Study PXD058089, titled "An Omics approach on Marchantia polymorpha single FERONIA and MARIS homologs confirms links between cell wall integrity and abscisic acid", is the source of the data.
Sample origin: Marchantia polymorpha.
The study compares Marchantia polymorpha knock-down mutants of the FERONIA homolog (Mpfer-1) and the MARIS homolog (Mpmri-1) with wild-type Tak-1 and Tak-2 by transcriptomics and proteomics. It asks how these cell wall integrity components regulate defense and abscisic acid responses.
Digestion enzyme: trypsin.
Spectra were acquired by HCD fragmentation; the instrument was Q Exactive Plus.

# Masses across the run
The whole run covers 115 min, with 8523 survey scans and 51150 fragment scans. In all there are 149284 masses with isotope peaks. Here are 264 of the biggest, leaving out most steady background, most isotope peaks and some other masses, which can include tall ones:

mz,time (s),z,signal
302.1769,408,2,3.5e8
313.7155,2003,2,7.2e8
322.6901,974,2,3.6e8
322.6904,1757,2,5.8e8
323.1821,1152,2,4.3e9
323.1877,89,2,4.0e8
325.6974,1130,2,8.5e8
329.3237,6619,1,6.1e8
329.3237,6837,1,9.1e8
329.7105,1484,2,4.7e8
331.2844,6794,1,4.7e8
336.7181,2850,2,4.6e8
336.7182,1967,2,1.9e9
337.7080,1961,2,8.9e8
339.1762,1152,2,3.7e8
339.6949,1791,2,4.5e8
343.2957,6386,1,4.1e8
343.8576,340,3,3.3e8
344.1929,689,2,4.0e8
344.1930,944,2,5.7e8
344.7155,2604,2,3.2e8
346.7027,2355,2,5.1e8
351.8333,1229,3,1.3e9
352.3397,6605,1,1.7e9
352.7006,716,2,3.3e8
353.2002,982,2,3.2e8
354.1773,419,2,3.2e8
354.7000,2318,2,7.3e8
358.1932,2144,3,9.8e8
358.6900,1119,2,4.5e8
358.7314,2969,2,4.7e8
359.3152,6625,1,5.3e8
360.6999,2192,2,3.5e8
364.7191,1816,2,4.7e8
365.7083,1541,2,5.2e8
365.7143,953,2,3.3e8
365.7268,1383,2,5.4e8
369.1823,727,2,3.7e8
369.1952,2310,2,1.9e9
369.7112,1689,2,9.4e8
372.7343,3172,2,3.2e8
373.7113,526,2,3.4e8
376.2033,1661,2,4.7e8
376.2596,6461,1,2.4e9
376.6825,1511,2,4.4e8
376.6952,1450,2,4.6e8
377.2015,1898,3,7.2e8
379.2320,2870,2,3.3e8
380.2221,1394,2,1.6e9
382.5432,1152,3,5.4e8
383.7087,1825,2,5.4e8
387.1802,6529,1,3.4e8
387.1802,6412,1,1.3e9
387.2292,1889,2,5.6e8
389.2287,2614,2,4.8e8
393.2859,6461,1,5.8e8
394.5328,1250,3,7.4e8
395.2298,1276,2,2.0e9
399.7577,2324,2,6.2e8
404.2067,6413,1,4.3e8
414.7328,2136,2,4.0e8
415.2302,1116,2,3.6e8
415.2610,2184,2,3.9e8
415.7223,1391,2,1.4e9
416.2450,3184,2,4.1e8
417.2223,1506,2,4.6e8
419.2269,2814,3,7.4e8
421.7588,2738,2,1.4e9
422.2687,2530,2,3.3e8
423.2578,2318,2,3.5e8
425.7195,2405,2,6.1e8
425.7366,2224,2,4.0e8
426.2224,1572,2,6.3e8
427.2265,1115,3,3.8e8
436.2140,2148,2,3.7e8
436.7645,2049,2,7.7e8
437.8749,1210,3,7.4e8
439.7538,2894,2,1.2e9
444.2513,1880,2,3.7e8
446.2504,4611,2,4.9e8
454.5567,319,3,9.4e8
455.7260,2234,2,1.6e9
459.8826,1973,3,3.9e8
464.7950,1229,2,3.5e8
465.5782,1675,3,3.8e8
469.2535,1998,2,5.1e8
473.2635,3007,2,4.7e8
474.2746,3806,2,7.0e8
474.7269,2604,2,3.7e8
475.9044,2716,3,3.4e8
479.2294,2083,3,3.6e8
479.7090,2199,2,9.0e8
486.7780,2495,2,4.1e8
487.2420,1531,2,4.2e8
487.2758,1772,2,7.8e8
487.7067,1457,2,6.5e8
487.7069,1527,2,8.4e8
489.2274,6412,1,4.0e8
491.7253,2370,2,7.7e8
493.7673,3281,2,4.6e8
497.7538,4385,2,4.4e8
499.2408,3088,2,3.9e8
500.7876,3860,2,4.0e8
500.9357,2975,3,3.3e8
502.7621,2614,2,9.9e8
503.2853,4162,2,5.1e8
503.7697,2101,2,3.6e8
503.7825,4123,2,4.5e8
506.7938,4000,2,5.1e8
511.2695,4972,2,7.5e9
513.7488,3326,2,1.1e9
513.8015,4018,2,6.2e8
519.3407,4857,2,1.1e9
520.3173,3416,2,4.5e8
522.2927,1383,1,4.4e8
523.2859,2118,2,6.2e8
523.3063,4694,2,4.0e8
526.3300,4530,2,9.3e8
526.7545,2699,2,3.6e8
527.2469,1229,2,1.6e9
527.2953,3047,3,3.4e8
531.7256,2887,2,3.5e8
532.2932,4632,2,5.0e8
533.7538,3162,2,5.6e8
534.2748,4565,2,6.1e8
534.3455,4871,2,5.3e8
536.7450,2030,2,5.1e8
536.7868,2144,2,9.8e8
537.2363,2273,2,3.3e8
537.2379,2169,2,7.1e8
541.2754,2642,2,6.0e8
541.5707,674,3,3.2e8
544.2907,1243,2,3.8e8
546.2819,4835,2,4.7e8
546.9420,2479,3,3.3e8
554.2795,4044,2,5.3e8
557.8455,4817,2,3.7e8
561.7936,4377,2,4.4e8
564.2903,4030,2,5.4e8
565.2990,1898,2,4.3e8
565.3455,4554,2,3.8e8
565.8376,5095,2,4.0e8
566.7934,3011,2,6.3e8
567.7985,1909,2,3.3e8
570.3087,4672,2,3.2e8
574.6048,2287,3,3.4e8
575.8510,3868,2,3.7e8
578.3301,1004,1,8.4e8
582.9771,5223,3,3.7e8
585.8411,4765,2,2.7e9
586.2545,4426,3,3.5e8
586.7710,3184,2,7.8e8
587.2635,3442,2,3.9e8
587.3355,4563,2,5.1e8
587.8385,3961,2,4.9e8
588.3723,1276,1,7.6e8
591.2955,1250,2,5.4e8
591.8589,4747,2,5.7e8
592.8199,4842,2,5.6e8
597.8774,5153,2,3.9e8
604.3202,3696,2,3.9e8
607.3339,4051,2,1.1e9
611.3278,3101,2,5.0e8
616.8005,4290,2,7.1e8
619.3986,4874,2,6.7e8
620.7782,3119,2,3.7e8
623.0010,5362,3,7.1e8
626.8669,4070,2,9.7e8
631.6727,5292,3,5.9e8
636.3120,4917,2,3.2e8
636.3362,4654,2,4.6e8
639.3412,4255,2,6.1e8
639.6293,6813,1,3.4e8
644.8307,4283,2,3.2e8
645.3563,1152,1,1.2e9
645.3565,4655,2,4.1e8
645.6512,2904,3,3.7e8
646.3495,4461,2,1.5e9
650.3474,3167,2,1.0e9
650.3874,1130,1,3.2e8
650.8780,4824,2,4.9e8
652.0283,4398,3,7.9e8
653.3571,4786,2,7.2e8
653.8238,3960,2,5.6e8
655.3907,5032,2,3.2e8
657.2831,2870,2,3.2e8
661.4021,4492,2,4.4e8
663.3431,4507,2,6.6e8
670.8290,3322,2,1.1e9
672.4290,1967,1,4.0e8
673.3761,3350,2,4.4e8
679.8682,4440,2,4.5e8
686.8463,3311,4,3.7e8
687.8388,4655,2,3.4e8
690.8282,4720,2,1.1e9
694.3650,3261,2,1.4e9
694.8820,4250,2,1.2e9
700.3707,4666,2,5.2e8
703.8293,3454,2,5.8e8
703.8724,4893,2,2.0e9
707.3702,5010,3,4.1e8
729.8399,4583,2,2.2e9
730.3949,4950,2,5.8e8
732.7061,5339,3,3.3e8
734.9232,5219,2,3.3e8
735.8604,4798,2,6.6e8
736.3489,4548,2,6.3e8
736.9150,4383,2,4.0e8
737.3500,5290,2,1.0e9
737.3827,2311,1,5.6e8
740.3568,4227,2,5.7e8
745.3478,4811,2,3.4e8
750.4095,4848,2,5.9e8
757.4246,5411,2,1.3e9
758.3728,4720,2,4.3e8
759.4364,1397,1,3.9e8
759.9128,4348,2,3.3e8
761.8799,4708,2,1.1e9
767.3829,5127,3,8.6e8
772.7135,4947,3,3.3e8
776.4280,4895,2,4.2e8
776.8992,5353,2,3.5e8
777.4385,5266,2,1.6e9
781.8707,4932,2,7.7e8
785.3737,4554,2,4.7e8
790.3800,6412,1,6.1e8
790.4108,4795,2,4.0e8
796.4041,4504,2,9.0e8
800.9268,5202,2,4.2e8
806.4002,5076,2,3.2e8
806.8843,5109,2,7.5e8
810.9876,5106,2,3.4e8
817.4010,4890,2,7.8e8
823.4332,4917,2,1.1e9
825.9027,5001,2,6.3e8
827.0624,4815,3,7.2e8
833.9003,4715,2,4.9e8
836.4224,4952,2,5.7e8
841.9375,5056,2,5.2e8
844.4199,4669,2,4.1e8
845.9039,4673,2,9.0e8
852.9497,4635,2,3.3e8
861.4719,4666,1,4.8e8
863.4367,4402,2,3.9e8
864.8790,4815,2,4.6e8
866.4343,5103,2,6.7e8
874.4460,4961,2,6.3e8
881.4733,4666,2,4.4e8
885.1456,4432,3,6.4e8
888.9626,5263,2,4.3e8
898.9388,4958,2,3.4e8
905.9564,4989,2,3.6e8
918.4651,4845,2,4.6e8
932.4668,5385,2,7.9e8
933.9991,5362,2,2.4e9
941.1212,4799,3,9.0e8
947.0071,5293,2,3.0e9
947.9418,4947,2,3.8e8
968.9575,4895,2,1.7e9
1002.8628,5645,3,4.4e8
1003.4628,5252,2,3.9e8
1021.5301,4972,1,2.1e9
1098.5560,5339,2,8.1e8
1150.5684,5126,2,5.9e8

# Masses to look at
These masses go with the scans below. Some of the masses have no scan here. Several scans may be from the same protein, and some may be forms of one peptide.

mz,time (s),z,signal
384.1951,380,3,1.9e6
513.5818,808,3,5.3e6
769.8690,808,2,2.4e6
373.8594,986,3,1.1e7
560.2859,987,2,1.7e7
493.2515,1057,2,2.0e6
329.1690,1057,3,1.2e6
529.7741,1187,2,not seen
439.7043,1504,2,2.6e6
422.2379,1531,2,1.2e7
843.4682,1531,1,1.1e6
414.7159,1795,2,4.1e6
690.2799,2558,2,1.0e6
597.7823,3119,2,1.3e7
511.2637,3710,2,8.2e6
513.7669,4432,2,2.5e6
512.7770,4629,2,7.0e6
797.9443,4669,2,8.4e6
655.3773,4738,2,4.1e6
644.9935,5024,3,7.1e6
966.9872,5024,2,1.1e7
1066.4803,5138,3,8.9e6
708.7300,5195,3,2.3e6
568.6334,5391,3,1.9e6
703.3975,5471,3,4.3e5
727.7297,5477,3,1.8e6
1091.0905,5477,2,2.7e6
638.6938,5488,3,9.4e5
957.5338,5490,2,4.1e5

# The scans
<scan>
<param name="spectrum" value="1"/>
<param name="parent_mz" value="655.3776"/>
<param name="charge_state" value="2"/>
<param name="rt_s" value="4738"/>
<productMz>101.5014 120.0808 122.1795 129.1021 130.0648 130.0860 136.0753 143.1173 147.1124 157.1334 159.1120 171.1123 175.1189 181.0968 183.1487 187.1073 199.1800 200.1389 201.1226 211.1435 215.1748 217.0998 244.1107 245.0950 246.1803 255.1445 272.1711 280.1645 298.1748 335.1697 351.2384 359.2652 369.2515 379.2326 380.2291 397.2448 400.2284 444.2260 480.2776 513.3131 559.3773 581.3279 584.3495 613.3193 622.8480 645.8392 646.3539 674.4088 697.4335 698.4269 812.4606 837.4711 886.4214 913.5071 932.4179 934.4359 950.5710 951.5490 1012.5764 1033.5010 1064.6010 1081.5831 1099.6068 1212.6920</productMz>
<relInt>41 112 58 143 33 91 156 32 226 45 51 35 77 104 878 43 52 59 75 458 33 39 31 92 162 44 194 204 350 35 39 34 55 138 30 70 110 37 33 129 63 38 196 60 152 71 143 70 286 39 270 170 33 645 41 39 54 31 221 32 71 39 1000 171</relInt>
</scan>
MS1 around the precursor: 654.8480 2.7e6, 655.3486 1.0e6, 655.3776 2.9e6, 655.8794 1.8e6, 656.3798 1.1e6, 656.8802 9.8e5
Peptide candidates:
- PLSVTDLALQPR (99%)
Fragment assignments: internal-SV-CO 159.11; y_1 175.12; a_2 183.15; internal-SV 187.11; internal-LS 201.12; b_2 211.14; y_2-NH3 255.14; y_2 272.17; b_3-H2O 280.16; b_3 298.17; a_4 369.25; b_4-H2O 379.23; b_4 397.24; y_3 400.23; b_5-H2O 480.28; y_4 513.31; y_5 584.35; b_6 613.32; y_6 697.43; y_7 812.46; y_8 913.51; y_9 1012.58; y_10 1099.61; y_11 1212.69

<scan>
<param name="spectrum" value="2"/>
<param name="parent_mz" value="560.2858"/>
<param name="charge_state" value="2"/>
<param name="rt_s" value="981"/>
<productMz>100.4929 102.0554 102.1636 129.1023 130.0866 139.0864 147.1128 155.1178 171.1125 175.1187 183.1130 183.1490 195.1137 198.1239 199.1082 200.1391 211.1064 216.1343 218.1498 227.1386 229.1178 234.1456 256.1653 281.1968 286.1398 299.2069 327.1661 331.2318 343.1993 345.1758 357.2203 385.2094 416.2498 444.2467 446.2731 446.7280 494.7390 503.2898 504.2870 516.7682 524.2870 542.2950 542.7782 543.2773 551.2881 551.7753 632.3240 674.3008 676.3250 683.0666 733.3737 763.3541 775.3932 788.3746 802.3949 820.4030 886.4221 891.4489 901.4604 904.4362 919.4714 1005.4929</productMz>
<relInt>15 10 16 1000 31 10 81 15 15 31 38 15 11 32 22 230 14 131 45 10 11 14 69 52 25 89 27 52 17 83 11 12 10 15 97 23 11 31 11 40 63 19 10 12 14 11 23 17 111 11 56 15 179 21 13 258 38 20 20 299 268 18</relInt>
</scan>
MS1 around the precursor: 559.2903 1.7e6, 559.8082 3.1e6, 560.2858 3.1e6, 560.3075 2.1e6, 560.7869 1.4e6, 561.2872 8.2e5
Peptide candidates:
- SKEVDDGITR (99%)
Fragment assignments: immonium E 102.06; y_1 175.12; b_2-H2O 198.12; b_2-NH3 199.11; b_2 216.13; internal-DGI 286.14; b_3-H2O 327.17; b_3 345.18; a_4 416.25; b_4 444.25; y_4 446.27; y_9(2+) 516.77; precursor-NH3(2+) 551.78; b_6 674.30; y_6 676.33; y_7 775.39; y_8-H2O 886.42; y_8 904.44
Likely also present: AKVSTEGDLAK (2+), giving y_1 147.11; b_2 200.14; y_2 218.15; b_3 299.21; y_3 331.23; y_6 632.32; y_7 733.37; b_8 788.37; y_8 820.40; b_9 901.46; y_9 919.47

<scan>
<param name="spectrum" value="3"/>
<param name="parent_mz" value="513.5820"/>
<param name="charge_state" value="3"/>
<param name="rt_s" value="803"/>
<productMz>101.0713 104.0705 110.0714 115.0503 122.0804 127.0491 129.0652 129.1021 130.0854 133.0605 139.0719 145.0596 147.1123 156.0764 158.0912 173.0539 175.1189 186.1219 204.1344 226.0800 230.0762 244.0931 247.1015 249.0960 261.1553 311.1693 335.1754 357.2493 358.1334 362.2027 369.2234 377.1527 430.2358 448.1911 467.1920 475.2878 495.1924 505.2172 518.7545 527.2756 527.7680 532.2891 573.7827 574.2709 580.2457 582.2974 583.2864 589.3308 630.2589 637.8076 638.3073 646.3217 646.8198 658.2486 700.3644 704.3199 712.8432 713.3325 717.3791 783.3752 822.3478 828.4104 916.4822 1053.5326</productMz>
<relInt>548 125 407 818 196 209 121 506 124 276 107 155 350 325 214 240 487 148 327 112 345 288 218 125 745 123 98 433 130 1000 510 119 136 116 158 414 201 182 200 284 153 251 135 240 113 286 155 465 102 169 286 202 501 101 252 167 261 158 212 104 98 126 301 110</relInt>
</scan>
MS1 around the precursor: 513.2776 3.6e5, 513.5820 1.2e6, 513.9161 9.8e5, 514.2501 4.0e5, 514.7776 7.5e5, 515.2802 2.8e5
Peptide candidates:
- GGDQQHAQQNLTGGK (99%)
Fragment assignments: immonium Q 101.07; immonium H 110.07; b_2 115.05; y_1-H2O 129.10; y_1-NH3 130.09; internal-GD-CO 145.06; y_1 147.11; internal-GD 173.05; y_2-H2O 186.12; y_2 204.13; b_3 230.08; internal-DQ 244.09; y_3 261.16; b_4 358.13; y_4 362.20; b_9-NH3(2+) 467.19; y_5 475.29; y_10-NH3(2+) 518.75; y_10(2+) 527.28; y_11-H2O(2+) 582.30; y_6 589.33; y_12-H2O(2+) 646.32; y_12-NH3(2+) 646.82; y_7-NH3 700.36; y_13(2+) 712.84; y_7 717.38; b_8 822.35; y_8-NH3 828.41; y_9 916.48; y_10 1053.53

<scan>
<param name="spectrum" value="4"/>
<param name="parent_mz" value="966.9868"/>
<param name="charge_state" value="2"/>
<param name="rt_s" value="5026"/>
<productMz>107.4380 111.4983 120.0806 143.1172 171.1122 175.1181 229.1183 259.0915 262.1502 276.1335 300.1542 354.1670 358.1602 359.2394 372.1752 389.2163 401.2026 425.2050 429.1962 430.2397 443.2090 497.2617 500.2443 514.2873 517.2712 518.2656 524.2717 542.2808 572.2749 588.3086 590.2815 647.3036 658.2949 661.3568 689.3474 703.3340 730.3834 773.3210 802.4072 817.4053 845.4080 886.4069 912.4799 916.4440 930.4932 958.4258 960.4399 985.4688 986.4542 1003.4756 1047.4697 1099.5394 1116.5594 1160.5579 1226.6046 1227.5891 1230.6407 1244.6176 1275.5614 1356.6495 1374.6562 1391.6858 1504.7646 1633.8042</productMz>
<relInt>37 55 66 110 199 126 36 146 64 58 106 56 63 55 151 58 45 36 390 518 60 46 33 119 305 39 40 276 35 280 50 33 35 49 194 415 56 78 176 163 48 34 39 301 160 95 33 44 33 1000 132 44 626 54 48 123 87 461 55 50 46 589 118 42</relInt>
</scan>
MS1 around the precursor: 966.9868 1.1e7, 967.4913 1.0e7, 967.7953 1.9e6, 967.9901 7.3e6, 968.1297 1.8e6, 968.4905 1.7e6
Peptide candidates:
- AVEELFQLSNVDASPASR (99%)
Fragment assignments: immonium F 120.08; a_2 143.12; b_2 171.11; y_1 175.12; internal-VE 229.12; internal-EE 259.09; y_2 262.15; internal-FQ 276.13; b_3 300.15; internal-EEL-H2O 354.17; internal-VEE 358.16; internal-EEL 372.18; internal-LFQ 389.22; a_4 401.20; b_4 429.20; y_4 430.24; y_5-NH3 500.24; a_5 514.29; y_5 517.27; b_5-H2O 524.27; b_5 542.28; y_6 588.31; a_6 661.36; b_6 689.35; y_7 703.33; y_8 802.41; b_7 817.41; b_8-H2O 912.48; y_9 916.44; b_8 930.49; y_10-H2O 985.47; y_10-NH3 986.45; y_10 1003.48; y_11-NH3 1099.54; y_11 1116.56; y_12-H2O 1226.60; y_12-NH3 1227.59; b_11 1230.64; y_12 1244.62; y_13-NH3 1374.66; y_13 1391.69; y_14 1504.76; y_15 1633.80

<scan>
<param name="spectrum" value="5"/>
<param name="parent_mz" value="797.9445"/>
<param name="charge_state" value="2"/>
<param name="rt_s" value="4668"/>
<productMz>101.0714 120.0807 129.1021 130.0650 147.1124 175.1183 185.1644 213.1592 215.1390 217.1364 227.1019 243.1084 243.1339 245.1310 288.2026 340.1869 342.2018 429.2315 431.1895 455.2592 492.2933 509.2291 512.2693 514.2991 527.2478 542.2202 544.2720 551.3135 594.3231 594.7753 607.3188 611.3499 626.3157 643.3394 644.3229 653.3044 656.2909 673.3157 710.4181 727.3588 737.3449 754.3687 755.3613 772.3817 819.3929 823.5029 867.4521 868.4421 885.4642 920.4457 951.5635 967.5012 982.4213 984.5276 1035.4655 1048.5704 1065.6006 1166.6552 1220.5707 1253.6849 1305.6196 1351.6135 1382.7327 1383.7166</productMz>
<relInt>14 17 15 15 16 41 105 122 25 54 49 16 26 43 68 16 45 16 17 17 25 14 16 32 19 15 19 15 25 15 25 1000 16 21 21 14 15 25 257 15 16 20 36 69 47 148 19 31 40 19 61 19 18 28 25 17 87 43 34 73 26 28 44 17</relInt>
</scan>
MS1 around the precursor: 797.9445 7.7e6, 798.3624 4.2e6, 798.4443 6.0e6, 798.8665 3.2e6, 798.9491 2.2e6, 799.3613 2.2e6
Peptide candidates:
- VLESTNQIVPPELR (99%)
Fragment assignments: immonium Q 101.07; y_1 175.12; a_2 185.16; b_2 213.16; internal-LE-CO 215.14; internal-PE 227.10; internal-NQ 243.11; internal-LE 243.13; y_2 288.20; internal-PEL 340.19; b_3 342.20; b_4 429.23; internal-STNQ 431.19; internal-NQIV 455.26; b_5-H2O 512.27; y_4 514.30; y_5-NH3 594.32; y_5 611.35; b_6-H2O 626.32; b_6 644.32; y_6 710.42; b_7-H2O 754.37; b_7-NH3 755.36; b_7 772.38; y_7 823.50; b_8-H2O 867.45; b_8-NH3 868.44; b_8 885.46; y_8 951.56; b_9-NH3 967.50; b_9 984.53; y_9-NH3 1048.57; y_9 1065.60; y_10 1166.66; y_11 1253.68; y_12 1382.73

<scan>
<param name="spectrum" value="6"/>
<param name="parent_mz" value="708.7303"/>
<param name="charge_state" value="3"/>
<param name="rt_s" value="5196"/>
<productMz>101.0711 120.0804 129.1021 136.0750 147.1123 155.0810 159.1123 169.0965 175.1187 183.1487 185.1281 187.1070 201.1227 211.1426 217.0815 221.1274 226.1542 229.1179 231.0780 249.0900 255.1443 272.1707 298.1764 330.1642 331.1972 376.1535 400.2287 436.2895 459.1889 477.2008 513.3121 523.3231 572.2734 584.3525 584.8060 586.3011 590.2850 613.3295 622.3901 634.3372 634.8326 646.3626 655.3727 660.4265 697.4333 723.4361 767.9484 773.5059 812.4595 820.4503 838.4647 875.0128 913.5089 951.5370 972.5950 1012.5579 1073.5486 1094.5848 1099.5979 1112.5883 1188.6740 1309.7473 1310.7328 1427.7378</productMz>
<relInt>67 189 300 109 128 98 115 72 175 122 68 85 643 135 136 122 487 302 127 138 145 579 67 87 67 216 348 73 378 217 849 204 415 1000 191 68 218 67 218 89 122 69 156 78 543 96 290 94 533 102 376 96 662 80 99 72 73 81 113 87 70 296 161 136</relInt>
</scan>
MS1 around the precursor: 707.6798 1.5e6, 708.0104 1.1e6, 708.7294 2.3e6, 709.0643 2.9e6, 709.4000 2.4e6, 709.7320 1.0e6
Compared with scan 1, this peptide measures about 814.43 Da heavier. Recurring here: that scan's y_2, y_3, y_4, y_5, y_6, y_7, y_8 and y_10. Shifted by that mass: scan 1's b_3 to 1112.59 (b_10 here), b_6 to 1427.74 (b_13 here).
Peptide candidates:
- DLM(+15.99)TLPKPLSVTDLALQPR (99%)
Fragment assignments: immonium Q 101.07; internal-SV-CO 159.11; internal-SV-H2O 169.10; y_1 175.12; internal-LP-CO 183.15; internal-LA 185.13; internal-SV 187.11; a_2 201.12; internal-LP 211.14; internal-TD 217.08; internal-PK 226.15; b_2 229.12; internal-M(+15.99)T-H2O 231.08; internal-M(+15.99)T 249.09; y_2-NH3 255.14; y_2 272.17; internal-PLS 298.18; internal-TDL 330.16; b_3 376.15; y_3 400.23; internal-LPKP 436.29; b_4-H2O 459.19; b_4 477.20; y_4 513.31; internal-PKPLS 523.32; b_5-H2O 572.27; y_5 584.35; b_5 590.29; internal-PKPLSV 622.39; y_12-H2O(2+) 646.36; y_12(2+) 655.37; y_6 697.43; y_14(2+) 767.95; y_7 812.46; y_16(2+) 875.01; y_8 913.51; b_10-H2O 1094.58; y_10 1099.60; b_10 1112.59; y_12 1309.75; b_13 1427.74

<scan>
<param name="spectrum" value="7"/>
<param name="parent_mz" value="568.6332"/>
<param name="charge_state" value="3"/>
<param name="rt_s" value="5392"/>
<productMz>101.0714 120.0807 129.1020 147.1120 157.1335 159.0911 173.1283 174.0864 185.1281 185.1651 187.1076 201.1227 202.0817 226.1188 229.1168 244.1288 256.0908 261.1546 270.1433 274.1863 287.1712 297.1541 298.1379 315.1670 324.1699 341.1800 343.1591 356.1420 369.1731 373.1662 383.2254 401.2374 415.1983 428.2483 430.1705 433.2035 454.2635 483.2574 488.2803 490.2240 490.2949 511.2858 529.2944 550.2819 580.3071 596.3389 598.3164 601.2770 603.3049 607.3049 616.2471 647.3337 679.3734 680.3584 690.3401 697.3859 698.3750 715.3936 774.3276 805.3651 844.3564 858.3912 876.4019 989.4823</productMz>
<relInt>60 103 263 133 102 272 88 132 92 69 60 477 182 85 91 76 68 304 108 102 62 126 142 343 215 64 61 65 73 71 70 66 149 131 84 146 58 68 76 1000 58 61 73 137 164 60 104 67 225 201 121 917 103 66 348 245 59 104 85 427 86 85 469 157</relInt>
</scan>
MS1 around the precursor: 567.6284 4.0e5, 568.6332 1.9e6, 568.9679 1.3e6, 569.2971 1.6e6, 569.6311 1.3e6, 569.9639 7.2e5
Peptide candidates:
- NSLLTSVLADSLGGDNK (99%)
Fragment assignments: y_1-H2O 129.10; y_1 147.11; internal-LA-CO 157.13; internal-SL-CO 173.13; a_2 174.09; internal-LA 185.13; internal-SV 187.11; internal-SL 201.12; b_2 202.08; y_2-NH3 244.13; y_2 261.15; a_3 287.17; b_3-H2O 297.15; b_3-NH3 298.14; b_3 315.17; internal-LGGD 343.16; internal-LTSV 401.24; b_4 428.25; y_4 433.20; y_5 490.22; b_5-H2O 511.29; b_5 529.29; b_6-H2O 598.32; y_6 603.30; y_7 690.34; b_7-H2O 697.39; b_7-NH3 698.38; b_7 715.39; y_8 805.37; y_9-H2O 858.39; y_9 876.40; y_10 989.48

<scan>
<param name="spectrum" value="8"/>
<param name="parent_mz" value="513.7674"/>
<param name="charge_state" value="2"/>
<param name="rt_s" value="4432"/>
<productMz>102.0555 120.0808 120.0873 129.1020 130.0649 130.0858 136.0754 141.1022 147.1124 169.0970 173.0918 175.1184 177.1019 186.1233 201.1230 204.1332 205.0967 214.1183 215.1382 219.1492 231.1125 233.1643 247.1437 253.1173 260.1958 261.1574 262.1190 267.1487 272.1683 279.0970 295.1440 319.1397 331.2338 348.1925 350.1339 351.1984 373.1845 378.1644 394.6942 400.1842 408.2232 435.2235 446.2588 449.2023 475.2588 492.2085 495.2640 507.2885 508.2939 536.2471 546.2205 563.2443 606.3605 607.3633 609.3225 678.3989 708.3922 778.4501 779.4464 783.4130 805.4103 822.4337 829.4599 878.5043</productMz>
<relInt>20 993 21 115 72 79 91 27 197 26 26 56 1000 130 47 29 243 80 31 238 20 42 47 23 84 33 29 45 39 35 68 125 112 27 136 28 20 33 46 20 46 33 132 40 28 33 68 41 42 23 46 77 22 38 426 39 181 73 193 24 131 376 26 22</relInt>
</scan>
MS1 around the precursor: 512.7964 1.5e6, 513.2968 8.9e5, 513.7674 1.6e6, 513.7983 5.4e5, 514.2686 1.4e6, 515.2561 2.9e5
Peptide candidates:
- GFNVYDAIK (99%)
Fragment assignments: immonium F 120.08; y_1-H2O 129.10; y_1-NH3 130.09; immonium Y 136.08; y_1 147.11; a_2 177.10; internal-NV-CO 186.12; b_2 205.10; internal-NV 214.12; y_2 260.20; internal-FN 262.12; internal-YD 279.10; b_3 319.14; y_3 331.23; internal-YDA 350.13; internal-VYD 378.16; y_4 446.26; internal-VYDA 449.20; internal-NVYD 492.21; y_5 609.32; y_6 708.39; y_7-NH3 805.41; y_7 822.43
Likely also present: FVTAVVGFGK (2+), giving y_2 204.13; b_2 247.14; b_3 348.19; y_4 408.22; y_5 507.29; y_6 606.36

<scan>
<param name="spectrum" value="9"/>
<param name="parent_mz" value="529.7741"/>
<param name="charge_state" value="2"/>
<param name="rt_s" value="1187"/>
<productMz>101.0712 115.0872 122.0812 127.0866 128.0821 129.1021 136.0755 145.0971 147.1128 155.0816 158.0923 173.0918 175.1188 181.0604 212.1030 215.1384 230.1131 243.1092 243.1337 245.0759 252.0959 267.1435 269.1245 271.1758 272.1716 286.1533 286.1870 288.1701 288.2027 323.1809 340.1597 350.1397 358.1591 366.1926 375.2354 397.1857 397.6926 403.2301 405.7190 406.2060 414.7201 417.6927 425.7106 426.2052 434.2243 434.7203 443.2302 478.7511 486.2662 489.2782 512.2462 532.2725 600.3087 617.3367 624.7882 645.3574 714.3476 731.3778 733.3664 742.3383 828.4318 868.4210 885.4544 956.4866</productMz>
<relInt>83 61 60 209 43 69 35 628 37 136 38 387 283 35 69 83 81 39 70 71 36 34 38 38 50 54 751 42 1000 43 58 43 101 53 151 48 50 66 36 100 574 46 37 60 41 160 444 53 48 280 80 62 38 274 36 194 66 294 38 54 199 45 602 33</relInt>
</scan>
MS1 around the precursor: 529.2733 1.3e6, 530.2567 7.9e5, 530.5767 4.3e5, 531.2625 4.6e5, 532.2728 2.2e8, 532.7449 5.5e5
Peptide candidates:
- TAGPNQNSLR isolated at M+1 (99%)
Fragment assignments: immonium Q 101.07; a_2 145.10; b_2-H2O 155.08; y_1-NH3 158.09; b_2 173.09; y_1 175.12; b_3-H2O 212.10; b_3 230.11; internal-NQ 243.11; internal-GPN 269.12; y_2-NH3 271.18; y_2 288.20; internal-PNQ 340.16; y_6(2+) 366.19; y_3 375.24; internal-GPNQ 397.19; y_7-NH3(2+) 406.21; y_7(2+) 414.72; y_8-H2O(2+) 434.22; y_8-NH3(2+) 434.72; y_8(2+) 443.23; y_9(2+) 478.75; y_4 489.28; y_5-NH3 600.31; y_5 617.34; y_6-NH3 714.35; y_6 731.38; y_7 828.43; y_8-NH3 868.42; y_8 885.45; y_9 956.49

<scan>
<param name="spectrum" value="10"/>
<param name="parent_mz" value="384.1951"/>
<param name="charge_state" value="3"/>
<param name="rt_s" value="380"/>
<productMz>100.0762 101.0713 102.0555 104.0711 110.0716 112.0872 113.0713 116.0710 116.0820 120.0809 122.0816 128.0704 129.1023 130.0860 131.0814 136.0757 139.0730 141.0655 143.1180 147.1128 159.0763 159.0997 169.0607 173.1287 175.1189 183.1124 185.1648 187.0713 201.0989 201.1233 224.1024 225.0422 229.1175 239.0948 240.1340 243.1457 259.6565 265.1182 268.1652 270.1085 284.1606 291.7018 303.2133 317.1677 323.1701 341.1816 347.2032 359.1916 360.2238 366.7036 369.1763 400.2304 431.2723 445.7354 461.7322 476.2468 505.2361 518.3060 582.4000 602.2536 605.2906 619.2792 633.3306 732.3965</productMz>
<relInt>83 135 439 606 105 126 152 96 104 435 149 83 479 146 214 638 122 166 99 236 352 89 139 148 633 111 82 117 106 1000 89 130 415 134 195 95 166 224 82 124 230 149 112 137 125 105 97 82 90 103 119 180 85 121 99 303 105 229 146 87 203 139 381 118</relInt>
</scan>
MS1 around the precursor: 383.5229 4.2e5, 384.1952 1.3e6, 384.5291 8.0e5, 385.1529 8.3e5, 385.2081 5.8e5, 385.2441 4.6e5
Peptide candidates: unidentified

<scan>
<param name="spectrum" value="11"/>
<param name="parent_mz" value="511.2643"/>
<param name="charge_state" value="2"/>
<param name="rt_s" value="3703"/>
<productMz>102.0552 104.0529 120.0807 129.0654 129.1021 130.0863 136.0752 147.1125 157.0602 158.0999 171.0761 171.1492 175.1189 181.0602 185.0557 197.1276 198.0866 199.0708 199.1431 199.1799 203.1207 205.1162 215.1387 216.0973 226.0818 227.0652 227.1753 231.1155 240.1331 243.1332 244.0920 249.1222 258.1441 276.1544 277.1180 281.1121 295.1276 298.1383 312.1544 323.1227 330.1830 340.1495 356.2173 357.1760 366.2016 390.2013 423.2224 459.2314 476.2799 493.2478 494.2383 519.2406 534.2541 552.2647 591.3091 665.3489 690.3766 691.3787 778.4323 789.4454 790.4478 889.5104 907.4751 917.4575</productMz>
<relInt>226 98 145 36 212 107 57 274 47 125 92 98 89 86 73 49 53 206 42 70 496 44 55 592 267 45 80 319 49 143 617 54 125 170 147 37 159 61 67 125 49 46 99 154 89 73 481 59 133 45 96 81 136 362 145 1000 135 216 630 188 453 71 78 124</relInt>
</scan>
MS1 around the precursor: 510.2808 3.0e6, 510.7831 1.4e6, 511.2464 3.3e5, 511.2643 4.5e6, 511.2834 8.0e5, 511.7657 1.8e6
Peptide candidates:
- NEILEFEK (99%)
Fragment assignments: immonium E 102.06; immonium F 120.08; y_1-H2O 129.10; y_1-NH3 130.09; y_1 147.11; internal-IL-CO 199.18; internal-EI-CO 215.14; a_2 216.10; b_2-H2O 226.08; b_2-NH3 227.07; internal-IL 227.18; internal-EI 243.13; b_2 244.09; internal-EF-CO 249.12; y_2-H2O 258.14; y_2 276.15; internal-EF 277.12; b_3-NH3 340.15; internal-EIL 356.22; b_3 357.18; internal-LEF 390.20; y_3 423.22; internal-LEFE 519.24; y_4-H2O 534.25; y_4 552.26; y_5 665.35; y_6 778.43; y_7 907.48
Likely also present: MVVVDISTR (2+), giving y_1 175.12; b_2 231.12; b_3 330.18; y_4 476.28; y_5 591.31; y_6 690.38; y_7 789.45

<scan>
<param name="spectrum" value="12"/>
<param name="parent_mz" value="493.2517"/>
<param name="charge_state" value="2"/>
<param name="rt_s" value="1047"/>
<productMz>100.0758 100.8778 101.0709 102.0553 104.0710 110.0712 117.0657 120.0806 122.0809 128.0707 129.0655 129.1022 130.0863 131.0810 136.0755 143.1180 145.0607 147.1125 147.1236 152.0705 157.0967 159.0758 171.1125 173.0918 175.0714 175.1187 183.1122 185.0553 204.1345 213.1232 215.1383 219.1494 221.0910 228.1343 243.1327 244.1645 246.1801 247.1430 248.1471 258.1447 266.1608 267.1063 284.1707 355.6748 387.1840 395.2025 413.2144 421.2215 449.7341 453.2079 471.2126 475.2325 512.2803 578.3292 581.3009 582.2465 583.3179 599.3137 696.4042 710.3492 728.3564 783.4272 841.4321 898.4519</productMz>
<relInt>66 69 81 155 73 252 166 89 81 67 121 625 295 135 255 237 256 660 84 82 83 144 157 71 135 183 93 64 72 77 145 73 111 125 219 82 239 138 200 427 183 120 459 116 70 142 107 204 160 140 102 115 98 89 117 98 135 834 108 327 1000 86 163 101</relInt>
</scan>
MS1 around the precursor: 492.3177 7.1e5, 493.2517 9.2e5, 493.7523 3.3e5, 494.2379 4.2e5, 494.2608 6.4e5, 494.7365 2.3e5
Peptide candidates:
- SGLESVEHK (99%)
Fragment assignments: immonium E 102.06; immonium H 110.07; a_2 117.07; y_1-H2O 129.10; y_1-NH3 130.09; internal-GL-CO 143.12; b_2 145.06; y_1 147.11; internal-GL 171.11; internal-LE-CO 215.14; internal-LE 243.13; b_3 258.14; y_2-H2O 266.16; internal-EH 267.11; y_2 284.17; y_6-H2O(2+) 355.67; b_4 387.18; y_3-H2O 395.20; y_3 413.21; y_7(2+) 421.22; y_8(2+) 449.73; internal-SVEH 453.21; y_4 512.28; y_5-H2O 581.30; y_5 599.31; y_6-H2O 710.35; y_6 728.36; y_7 841.43; y_8 898.45

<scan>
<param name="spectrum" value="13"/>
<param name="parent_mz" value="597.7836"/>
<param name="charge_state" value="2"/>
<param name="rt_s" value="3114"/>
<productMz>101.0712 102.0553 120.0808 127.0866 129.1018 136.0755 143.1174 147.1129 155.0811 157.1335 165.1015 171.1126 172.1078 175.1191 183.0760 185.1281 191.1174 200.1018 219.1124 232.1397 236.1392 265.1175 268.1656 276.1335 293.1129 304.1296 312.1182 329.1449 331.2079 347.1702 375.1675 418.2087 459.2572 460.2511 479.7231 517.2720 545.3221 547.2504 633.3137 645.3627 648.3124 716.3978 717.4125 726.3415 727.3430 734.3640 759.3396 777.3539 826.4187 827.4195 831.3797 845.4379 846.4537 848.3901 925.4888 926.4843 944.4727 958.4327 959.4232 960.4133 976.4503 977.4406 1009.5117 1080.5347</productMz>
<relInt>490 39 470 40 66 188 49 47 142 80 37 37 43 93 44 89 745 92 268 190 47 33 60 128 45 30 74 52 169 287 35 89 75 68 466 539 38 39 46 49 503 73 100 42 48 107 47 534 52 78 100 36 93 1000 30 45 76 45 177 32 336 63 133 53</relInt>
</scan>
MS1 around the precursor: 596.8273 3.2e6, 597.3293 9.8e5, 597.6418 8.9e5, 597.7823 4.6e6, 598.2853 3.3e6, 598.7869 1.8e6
Peptide candidates:
- AFQAEMGEVGR (99%)
Fragment assignments: immonium Q 101.07; immonium E 102.06; immonium F 120.08; internal-QA-CO 172.11; y_1 175.12; a_2 191.12; internal-QA 200.10; b_2 219.11; y_2 232.14; internal-FQ 276.13; internal-QAE 329.14; y_3 331.21; b_3 347.17; b_4 418.21; y_4 460.25; y_9-H2O(2+) 479.72; y_5 517.27; b_5 547.25; y_6 648.31; y_7-H2O 759.34; y_7 777.35; y_8 848.39; y_9-H2O 958.43; y_9-NH3 959.42; y_9 976.45

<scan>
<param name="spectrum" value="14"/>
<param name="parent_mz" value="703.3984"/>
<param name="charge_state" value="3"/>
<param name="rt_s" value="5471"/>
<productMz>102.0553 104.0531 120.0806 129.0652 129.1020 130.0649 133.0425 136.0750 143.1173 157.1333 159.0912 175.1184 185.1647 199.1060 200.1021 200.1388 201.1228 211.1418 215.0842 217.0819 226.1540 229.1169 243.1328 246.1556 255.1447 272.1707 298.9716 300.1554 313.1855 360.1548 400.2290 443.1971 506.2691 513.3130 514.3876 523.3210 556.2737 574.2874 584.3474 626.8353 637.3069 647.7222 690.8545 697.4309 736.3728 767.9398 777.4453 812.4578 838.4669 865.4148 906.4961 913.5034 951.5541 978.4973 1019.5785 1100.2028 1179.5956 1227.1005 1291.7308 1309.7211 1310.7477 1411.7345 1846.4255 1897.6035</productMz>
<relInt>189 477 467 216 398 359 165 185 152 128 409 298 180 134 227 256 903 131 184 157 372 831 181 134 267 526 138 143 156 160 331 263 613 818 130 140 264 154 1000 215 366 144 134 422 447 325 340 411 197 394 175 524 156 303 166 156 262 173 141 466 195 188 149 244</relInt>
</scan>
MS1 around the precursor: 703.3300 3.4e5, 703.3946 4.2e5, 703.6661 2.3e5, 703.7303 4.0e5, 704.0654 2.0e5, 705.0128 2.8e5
Against scan 6, the neutral mass is about 16.00 Da lighter. The peaks in common include that scan's y_3, y_4, y_5, y_6, y_7, y_8, y_12 and y_14(2+). Moved by the same mass: scan 6's b_3 to 360.15, b_5 to 574.29, b_13 to 1411.73.
Peptide candidates:
- DLMTLPKPLSVTDLALQPR (99%)
Fragment assignments: immonium M 104.05; y_1 175.12; a_2 201.12; internal-LP 211.14; internal-TD 217.08; internal-PK 226.15; b_2 229.12; y_2-NH3 255.14; y_2 272.17; internal-DLA 300.16; internal-ALQ 313.19; b_3 360.15; y_3 400.23; b_4-H2O 443.20; y_4 513.31; internal-PKPLS 523.32; b_5-H2O 556.27; b_5 574.29; y_5 584.35; y_6 697.43; y_14(2+) 767.94; y_7 812.46; y_8 913.50; y_12-H2O 1291.73; y_12 1309.72; b_13 1411.73

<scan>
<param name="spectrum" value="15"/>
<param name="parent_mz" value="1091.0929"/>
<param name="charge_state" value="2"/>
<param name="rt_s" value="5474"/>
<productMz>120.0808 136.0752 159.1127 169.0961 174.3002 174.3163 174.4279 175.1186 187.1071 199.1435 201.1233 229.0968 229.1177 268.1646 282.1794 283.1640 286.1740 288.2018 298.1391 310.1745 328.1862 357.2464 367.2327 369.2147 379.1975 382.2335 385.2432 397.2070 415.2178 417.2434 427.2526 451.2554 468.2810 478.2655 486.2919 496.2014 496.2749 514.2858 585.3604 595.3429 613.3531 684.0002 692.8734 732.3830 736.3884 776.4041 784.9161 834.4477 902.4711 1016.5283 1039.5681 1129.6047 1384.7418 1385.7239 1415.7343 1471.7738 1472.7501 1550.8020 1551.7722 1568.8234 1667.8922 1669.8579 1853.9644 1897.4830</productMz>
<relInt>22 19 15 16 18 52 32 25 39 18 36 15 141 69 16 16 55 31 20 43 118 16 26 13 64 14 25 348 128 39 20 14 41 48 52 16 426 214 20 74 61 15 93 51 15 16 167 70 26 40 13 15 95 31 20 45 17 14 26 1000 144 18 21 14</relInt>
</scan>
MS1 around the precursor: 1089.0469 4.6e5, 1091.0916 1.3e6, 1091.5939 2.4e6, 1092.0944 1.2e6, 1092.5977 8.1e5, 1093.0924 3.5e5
Peptide candidates:
- EVVSVVPSPSALNGLSLDEIR (99%)
Fragment assignments: internal-VS-CO 159.11; internal-VS-H2O 169.10; y_1 175.12; internal-VS 187.11; internal-VV 199.14; a_2 201.12; b_2 229.12; internal-VVS-H2O 268.16; internal-VVS 286.17; y_2 288.20; b_3-H2O 310.17; b_3 328.19; internal-PSAL 369.21; internal-VVSV 385.24; b_4-H2O 397.21; b_4 415.22; y_3 417.24; a_5 486.29; b_5-H2O 496.27; b_5 514.29; a_6 585.36; b_6-H2O 595.34; b_6 613.35; y_13(2+) 692.87; y_6 732.38; y_14(2+) 736.39; y_15-NH3(2+) 776.40; y_15(2+) 784.92; y_16(2+) 834.45; y_9 1016.53; y_13 1384.74; y_14 1471.77; y_15-H2O 1550.80; y_15 1568.82; y_16 1667.89

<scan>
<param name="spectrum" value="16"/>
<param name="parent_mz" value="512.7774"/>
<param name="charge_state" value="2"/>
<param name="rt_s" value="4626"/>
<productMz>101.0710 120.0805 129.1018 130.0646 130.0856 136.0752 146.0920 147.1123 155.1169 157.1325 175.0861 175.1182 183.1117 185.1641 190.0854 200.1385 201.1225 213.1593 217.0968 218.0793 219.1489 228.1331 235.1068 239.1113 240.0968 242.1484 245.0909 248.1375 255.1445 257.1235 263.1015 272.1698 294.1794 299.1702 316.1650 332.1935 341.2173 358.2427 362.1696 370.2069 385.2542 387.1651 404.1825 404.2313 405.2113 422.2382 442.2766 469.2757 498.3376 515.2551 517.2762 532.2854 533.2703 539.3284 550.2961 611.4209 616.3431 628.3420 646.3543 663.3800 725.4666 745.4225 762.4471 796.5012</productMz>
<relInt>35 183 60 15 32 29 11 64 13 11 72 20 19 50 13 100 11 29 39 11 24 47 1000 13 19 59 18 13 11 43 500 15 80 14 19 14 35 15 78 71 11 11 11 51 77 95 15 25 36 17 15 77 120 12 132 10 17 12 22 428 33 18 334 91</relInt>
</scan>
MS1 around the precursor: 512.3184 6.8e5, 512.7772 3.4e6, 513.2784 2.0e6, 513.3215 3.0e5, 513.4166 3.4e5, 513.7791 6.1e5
Peptide candidates:
- DFVLQQFK (99%)
Fragment assignments: immonium Q 101.07; immonium F 120.08; y_1-H2O 129.10; y_1-NH3 130.09; y_1 147.11; internal-VL-CO 185.16; internal-VL 213.16; a_2 235.11; internal-LQ 242.15; b_2-H2O 245.09; internal-QQ 257.12; b_2 263.10; y_2 294.18; y_5(2+) 332.19; internal-VLQ 341.22; b_3 362.17; internal-LQQ 370.21; y_3-NH3 405.21; y_3 422.24; internal-VLQQ 469.28; internal-LQQF 517.28; y_4-H2O 532.29; y_4-NH3 533.27; y_4 550.30; y_5-NH3 646.35; y_5 663.38; y_6-NH3 745.42; y_6 762.45

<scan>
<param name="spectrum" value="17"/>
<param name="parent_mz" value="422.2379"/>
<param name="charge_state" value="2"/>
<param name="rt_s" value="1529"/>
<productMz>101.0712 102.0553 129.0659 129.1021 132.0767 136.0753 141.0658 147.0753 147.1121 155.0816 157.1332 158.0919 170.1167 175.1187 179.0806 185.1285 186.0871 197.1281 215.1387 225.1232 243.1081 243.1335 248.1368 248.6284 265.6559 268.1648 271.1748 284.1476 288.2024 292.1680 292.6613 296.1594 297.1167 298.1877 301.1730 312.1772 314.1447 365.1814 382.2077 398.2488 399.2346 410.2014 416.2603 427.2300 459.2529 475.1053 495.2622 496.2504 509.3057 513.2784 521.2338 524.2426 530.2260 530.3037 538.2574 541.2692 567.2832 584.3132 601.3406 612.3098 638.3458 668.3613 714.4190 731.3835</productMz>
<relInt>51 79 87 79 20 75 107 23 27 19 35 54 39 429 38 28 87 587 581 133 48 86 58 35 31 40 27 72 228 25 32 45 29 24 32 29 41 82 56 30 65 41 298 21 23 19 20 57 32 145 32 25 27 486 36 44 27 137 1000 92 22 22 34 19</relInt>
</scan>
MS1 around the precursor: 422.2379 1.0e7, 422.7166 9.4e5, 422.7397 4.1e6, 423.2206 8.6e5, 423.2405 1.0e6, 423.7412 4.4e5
Peptide candidates:
- ELANQIR (99%)
Fragment assignments: immonium Q 101.07; a_1 102.06; internal-LA-CO 157.13; y_1-NH3 158.09; y_1 175.12; internal-LA 185.13; internal-AN 186.09; a_2 215.14; b_2-H2O 225.12; internal-NQ 243.11; b_2 243.13; y_4(2+) 265.66; y_2-NH3 271.17; y_2 288.20; y_5-NH3(2+) 292.66; b_3-H2O 296.16; y_5(2+) 301.17; internal-ANQ 314.14; y_3-H2O 398.25; y_3-NH3 399.23; b_4-H2O 410.20; y_3 416.26; internal-LANQ 427.23; y_4-NH3 513.28; y_4 530.30; b_5-H2O 538.26; y_5-NH3 584.31; y_5 601.34; y_6 714.42

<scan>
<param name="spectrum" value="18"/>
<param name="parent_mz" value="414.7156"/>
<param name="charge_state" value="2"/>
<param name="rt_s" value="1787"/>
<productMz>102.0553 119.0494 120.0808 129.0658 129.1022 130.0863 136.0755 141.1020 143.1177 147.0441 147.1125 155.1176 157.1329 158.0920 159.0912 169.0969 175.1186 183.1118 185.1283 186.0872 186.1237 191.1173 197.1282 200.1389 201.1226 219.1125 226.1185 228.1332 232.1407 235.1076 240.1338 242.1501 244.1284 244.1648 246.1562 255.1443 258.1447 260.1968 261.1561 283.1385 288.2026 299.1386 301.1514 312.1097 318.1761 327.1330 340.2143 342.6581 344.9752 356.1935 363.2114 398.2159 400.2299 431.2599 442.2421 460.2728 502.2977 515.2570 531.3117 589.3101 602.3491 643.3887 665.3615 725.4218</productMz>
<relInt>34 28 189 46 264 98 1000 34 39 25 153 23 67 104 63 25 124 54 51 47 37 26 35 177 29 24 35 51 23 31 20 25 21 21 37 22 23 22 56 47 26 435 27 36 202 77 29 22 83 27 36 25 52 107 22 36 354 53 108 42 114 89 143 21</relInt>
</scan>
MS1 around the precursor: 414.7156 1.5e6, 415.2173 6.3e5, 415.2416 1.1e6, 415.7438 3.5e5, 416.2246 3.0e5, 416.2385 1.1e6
Peptide candidates:
- YYAIGNK (99%)
Fragment assignments: y_1-H2O 129.10; y_1-NH3 130.09; immonium Y 136.08; y_1 147.11; internal-AI-CO 157.13; internal-AI 185.13; internal-YA 235.11; internal-AIG 242.15; y_2-NH3 244.13; y_2 261.16; a_2 299.14; y_3-NH3 301.15; y_3 318.18; b_2 327.13; internal-AIGN 356.19; y_4 431.26; y_5 502.30; y_6 665.36

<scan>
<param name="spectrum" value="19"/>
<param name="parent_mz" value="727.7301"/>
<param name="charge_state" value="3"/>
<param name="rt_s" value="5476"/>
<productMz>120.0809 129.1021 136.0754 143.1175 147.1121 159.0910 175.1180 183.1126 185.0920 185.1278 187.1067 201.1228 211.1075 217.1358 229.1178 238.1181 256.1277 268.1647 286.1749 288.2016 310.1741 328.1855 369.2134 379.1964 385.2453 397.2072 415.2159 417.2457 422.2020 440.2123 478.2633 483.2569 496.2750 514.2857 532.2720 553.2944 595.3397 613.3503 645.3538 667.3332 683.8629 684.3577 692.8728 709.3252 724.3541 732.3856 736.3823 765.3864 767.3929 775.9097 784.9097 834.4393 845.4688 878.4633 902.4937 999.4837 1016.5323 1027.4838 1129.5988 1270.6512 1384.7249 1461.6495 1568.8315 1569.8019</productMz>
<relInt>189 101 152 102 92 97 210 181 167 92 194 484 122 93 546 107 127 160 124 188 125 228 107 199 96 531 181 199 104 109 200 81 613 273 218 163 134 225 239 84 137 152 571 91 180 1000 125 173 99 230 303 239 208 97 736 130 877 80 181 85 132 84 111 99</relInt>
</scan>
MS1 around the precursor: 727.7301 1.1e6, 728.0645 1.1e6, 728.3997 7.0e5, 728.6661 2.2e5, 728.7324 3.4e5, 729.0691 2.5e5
Same neutral mass as scan 15, at another charge and at about the same time. The peaks in common include that scan's y_6, y_9, y_13, y_13(2+), y_14(2+), y_15, y_15(2+) and y_16(2+).
Peptide candidates:
- EVVSVVPSPSALNGLSLDEIR (99%)
Fragment assignments: y_1 175.12; internal-PS 185.09; internal-AL 185.13; internal-VS 187.11; a_2 201.12; b_2-H2O 211.11; b_2 229.12; internal-PSA-H2O 238.12; internal-PSA 256.13; internal-VVS-H2O 268.16; internal-VVS 286.17; y_2 288.20; b_3-H2O 310.17; b_3 328.19; internal-PSAL 369.21; internal-VVSV 385.25; b_4-H2O 397.21; b_4 415.22; y_3 417.25; internal-PSPSA 440.21; internal-PSALN 483.26; b_5-H2O 496.28; b_5 514.29; y_4 532.27; internal-PSPSAL 553.29; b_6-H2O 595.34; b_6 613.35; y_5 645.35; y_13-H2O(2+) 683.86; y_13-NH3(2+) 684.36; y_13(2+) 692.87; y_6 732.39; y_14(2+) 736.38; y_15-H2O(2+) 775.91; y_15(2+) 784.91; y_16(2+) 834.44; y_7 845.47; y_8 902.49; y_9 1016.53; y_10 1129.60; y_12-NH3 1270.65; y_13 1384.72; y_15 1568.83

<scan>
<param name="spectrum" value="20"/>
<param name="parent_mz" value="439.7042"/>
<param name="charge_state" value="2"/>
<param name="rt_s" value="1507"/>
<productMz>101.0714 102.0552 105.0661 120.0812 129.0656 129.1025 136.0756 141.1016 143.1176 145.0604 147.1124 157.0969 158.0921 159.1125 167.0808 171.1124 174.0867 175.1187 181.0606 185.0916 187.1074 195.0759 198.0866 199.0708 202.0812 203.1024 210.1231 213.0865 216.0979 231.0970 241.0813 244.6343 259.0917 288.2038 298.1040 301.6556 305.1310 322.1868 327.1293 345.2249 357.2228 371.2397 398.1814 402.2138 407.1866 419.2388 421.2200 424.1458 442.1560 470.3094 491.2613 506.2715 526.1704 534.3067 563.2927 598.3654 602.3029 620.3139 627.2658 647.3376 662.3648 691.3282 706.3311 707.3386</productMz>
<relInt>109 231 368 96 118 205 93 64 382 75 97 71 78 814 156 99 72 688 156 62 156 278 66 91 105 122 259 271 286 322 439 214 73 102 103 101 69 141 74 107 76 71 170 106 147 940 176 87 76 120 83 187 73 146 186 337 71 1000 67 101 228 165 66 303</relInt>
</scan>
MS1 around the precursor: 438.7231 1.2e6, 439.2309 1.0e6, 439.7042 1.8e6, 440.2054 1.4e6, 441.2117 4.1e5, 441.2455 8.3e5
Peptide candidates:
- EEGGSPFR (99%)
Fragment assignments: a_1 102.06; immonium F 120.08; internal-GS 145.06; internal-SP-CO 157.10; y_1-NH3 158.09; internal-SP-H2O 167.08; y_1 175.12; internal-SP 185.09; internal-GGS 202.08; a_2 231.10; b_2-H2O 241.08; y_4-H2O(2+) 244.63; b_2 259.09; b_3-H2O 298.10; y_6-H2O(2+) 301.66; y_2 322.19; y_3-NH3 402.21; y_3 419.24; b_5-H2O 442.16; y_4 506.27; y_5 563.29; y_6-H2O 602.30; y_6 620.31

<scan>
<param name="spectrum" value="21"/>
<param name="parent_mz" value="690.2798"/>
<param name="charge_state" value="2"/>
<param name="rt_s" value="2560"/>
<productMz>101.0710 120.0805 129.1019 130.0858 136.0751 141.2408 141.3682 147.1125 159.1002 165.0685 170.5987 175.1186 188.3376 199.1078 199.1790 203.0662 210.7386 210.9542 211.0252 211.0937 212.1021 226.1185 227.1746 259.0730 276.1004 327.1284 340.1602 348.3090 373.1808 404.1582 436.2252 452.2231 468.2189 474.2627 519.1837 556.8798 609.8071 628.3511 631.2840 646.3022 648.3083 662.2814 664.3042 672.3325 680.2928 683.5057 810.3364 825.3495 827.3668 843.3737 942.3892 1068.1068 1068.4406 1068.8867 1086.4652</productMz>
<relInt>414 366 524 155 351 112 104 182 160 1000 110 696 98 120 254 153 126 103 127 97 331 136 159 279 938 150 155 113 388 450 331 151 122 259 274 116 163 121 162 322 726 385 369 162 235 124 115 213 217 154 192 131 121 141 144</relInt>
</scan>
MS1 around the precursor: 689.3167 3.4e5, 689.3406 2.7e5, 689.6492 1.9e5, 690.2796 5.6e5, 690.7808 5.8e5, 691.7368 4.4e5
Peptide candidates: not identified

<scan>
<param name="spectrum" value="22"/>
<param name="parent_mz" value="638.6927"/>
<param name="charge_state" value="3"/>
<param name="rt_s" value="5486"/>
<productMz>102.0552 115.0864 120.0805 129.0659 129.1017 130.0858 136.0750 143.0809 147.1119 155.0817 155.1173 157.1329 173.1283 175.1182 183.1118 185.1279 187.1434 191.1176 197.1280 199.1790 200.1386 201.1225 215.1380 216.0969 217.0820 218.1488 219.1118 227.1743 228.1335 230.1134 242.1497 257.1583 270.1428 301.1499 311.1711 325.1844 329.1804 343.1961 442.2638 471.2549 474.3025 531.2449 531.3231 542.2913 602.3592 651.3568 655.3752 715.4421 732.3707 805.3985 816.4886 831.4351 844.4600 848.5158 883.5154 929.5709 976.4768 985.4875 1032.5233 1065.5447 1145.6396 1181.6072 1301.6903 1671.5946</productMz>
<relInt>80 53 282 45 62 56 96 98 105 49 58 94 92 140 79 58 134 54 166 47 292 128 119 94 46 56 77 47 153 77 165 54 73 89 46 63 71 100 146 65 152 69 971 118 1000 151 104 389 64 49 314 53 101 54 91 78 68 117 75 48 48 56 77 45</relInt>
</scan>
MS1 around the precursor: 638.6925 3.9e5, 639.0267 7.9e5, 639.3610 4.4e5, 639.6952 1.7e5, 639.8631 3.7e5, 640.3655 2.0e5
Peptide candidates:
- AAVTQALNTDLTLAGSLVR (99%)
Fragment assignments: a_2 115.09; internal-AG 129.07; b_2 143.08; internal-AL-CO 157.13; internal-VT-CO 173.13; y_1 175.12; internal-VT-H2O 183.11; internal-AL 185.13; internal-LT-CO 187.14; internal-LT-H2O 197.13; internal-LN-CO 200.14; internal-VT 201.12; internal-LT 215.14; internal-NT 216.10; internal-TD 217.08; internal-LN 228.13; internal-TQ 230.11; b_3 242.15; y_2-NH3 257.16; internal-TQA 301.15; internal-VTQ-H2O 311.17; b_4-H2O 325.18; internal-VTQ 329.18; b_4 343.20; b_5 471.25; y_4 474.30; y_5 531.32; b_6 542.29; y_6 602.36; b_7 655.38; y_7 715.44; y_8 816.49; y_9 929.57; b_10 985.49; y_11 1145.64; b_12-H2O 1181.61

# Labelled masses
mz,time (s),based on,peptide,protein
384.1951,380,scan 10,unlabelled,-
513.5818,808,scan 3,GGDQQHAQQNLTGGK,Kinesin motor domain-containing protein (A0A176WHD9)
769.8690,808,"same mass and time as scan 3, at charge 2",GGDQQHAQQNLTGGK,Kinesin motor domain-containing protein (A0A176WHD9)
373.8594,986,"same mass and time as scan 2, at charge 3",SKEVDDGITR,Kinesin motor domain-containing protein (A0A176WHD9)
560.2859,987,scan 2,SKEVDDGITR,Kinesin motor domain-containing protein (A0A176WHD9)
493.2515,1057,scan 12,SGLESVEHK,Kinesin motor domain-containing protein (A0A176WHD9)
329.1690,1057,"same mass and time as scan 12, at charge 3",SGLESVEHK,Kinesin motor domain-containing protein (A0A176WHD9)
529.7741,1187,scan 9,TAGPNQNSLR isolated at M+1,Peroxidase (A0A176VXC1)
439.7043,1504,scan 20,EEGGSPFR,Kinesin motor domain-containing protein (A0A176WHD9)
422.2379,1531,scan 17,ELANQIR,RNA helicase (A0A176WJI7)
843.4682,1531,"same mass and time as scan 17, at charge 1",ELANQIR,RNA helicase (A0A176WJI7)
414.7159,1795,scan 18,YYAIGNK,Kinesin motor domain-containing protein (A0A176WHD9)
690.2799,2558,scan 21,unlabelled,-
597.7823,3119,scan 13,AFQAEMGEVGR,Kinesin motor domain-containing protein (A0A176WHD9)
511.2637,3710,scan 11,NEILEFEK,COP9 signalosome complex subunit 2 (A0A176VM67)
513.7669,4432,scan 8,GFNVYDAIK,Peroxidase (A0A176VXC1)
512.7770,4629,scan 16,DFVLQQFK,RNA helicase (A0A176WJI7)
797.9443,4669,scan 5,VLESTNQIVPPELR,RNA helicase (A0A176WJI7)
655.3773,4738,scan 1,PLSVTDLALQPR,arogenate dehydratase (A0A176VK31)
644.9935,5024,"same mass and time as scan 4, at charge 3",AVEELFQLSNVDASPASR,Kinesin motor domain-containing protein (A0A176WHD9)
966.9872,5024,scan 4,AVEELFQLSNVDASPASR,Kinesin motor domain-containing protein (A0A176WHD9)
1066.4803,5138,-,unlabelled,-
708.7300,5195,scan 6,DLM(+15.99)TLPKPLSVTDLALQPR,arogenate dehydratase (A0A176VK31)
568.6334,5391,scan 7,NSLLTSVLADSLGGDNK,Kinesin motor domain-containing protein (A0A176WHD9)
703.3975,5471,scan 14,DLMTLPKPLSVTDLALQPR,arogenate dehydratase (A0A176VK31)
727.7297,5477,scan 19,EVVSVVPSPSALNGLSLDEIR,Kinesin motor domain-containing protein (A0A176WHD9)
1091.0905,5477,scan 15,EVVSVVPSPSALNGLSLDEIR,Kinesin motor domain-containing protein (A0A176WHD9)
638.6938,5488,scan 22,AAVTQALNTDLTLAGSLVR,Peroxidase (A0A176VXC1)
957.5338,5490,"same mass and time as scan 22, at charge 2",AAVTQALNTDLTLAGSLVR,Peroxidase (A0A176VXC1)

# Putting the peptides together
- Scans 1, 6 and 14: 2 peptides of arogenate dehydratase (AXG93_868s1220, A0A176VK31). These scans cover residues 125-143 of its 477 residues.
- Scans 2, 3, 4, 7, 12, 13, 15, 18, 19 and 20: 9 peptides of Kinesin motor domain-containing protein (AXG93_3242s1210, A0A176WHD9). These scans cover residues 274-291, 319-329, 430-446, 534-543, 835-849, 859-865, 974-982, 1000-1007 and 1165-1185 of its 1271 residues.
- Scans 5, 16 and 17: 3 peptides of RNA helicase (AXG93_1200s1790, A0A176WJI7). These scans cover residues 313-319, 514-521 and 592-605 of its 669 residues.
- Scans 8, 9 and 22: 3 peptides of Peroxidase (AXG93_3698s1040, A0A176VXC1). These scans cover residues 58-76 and 104-122 of its 339 residues.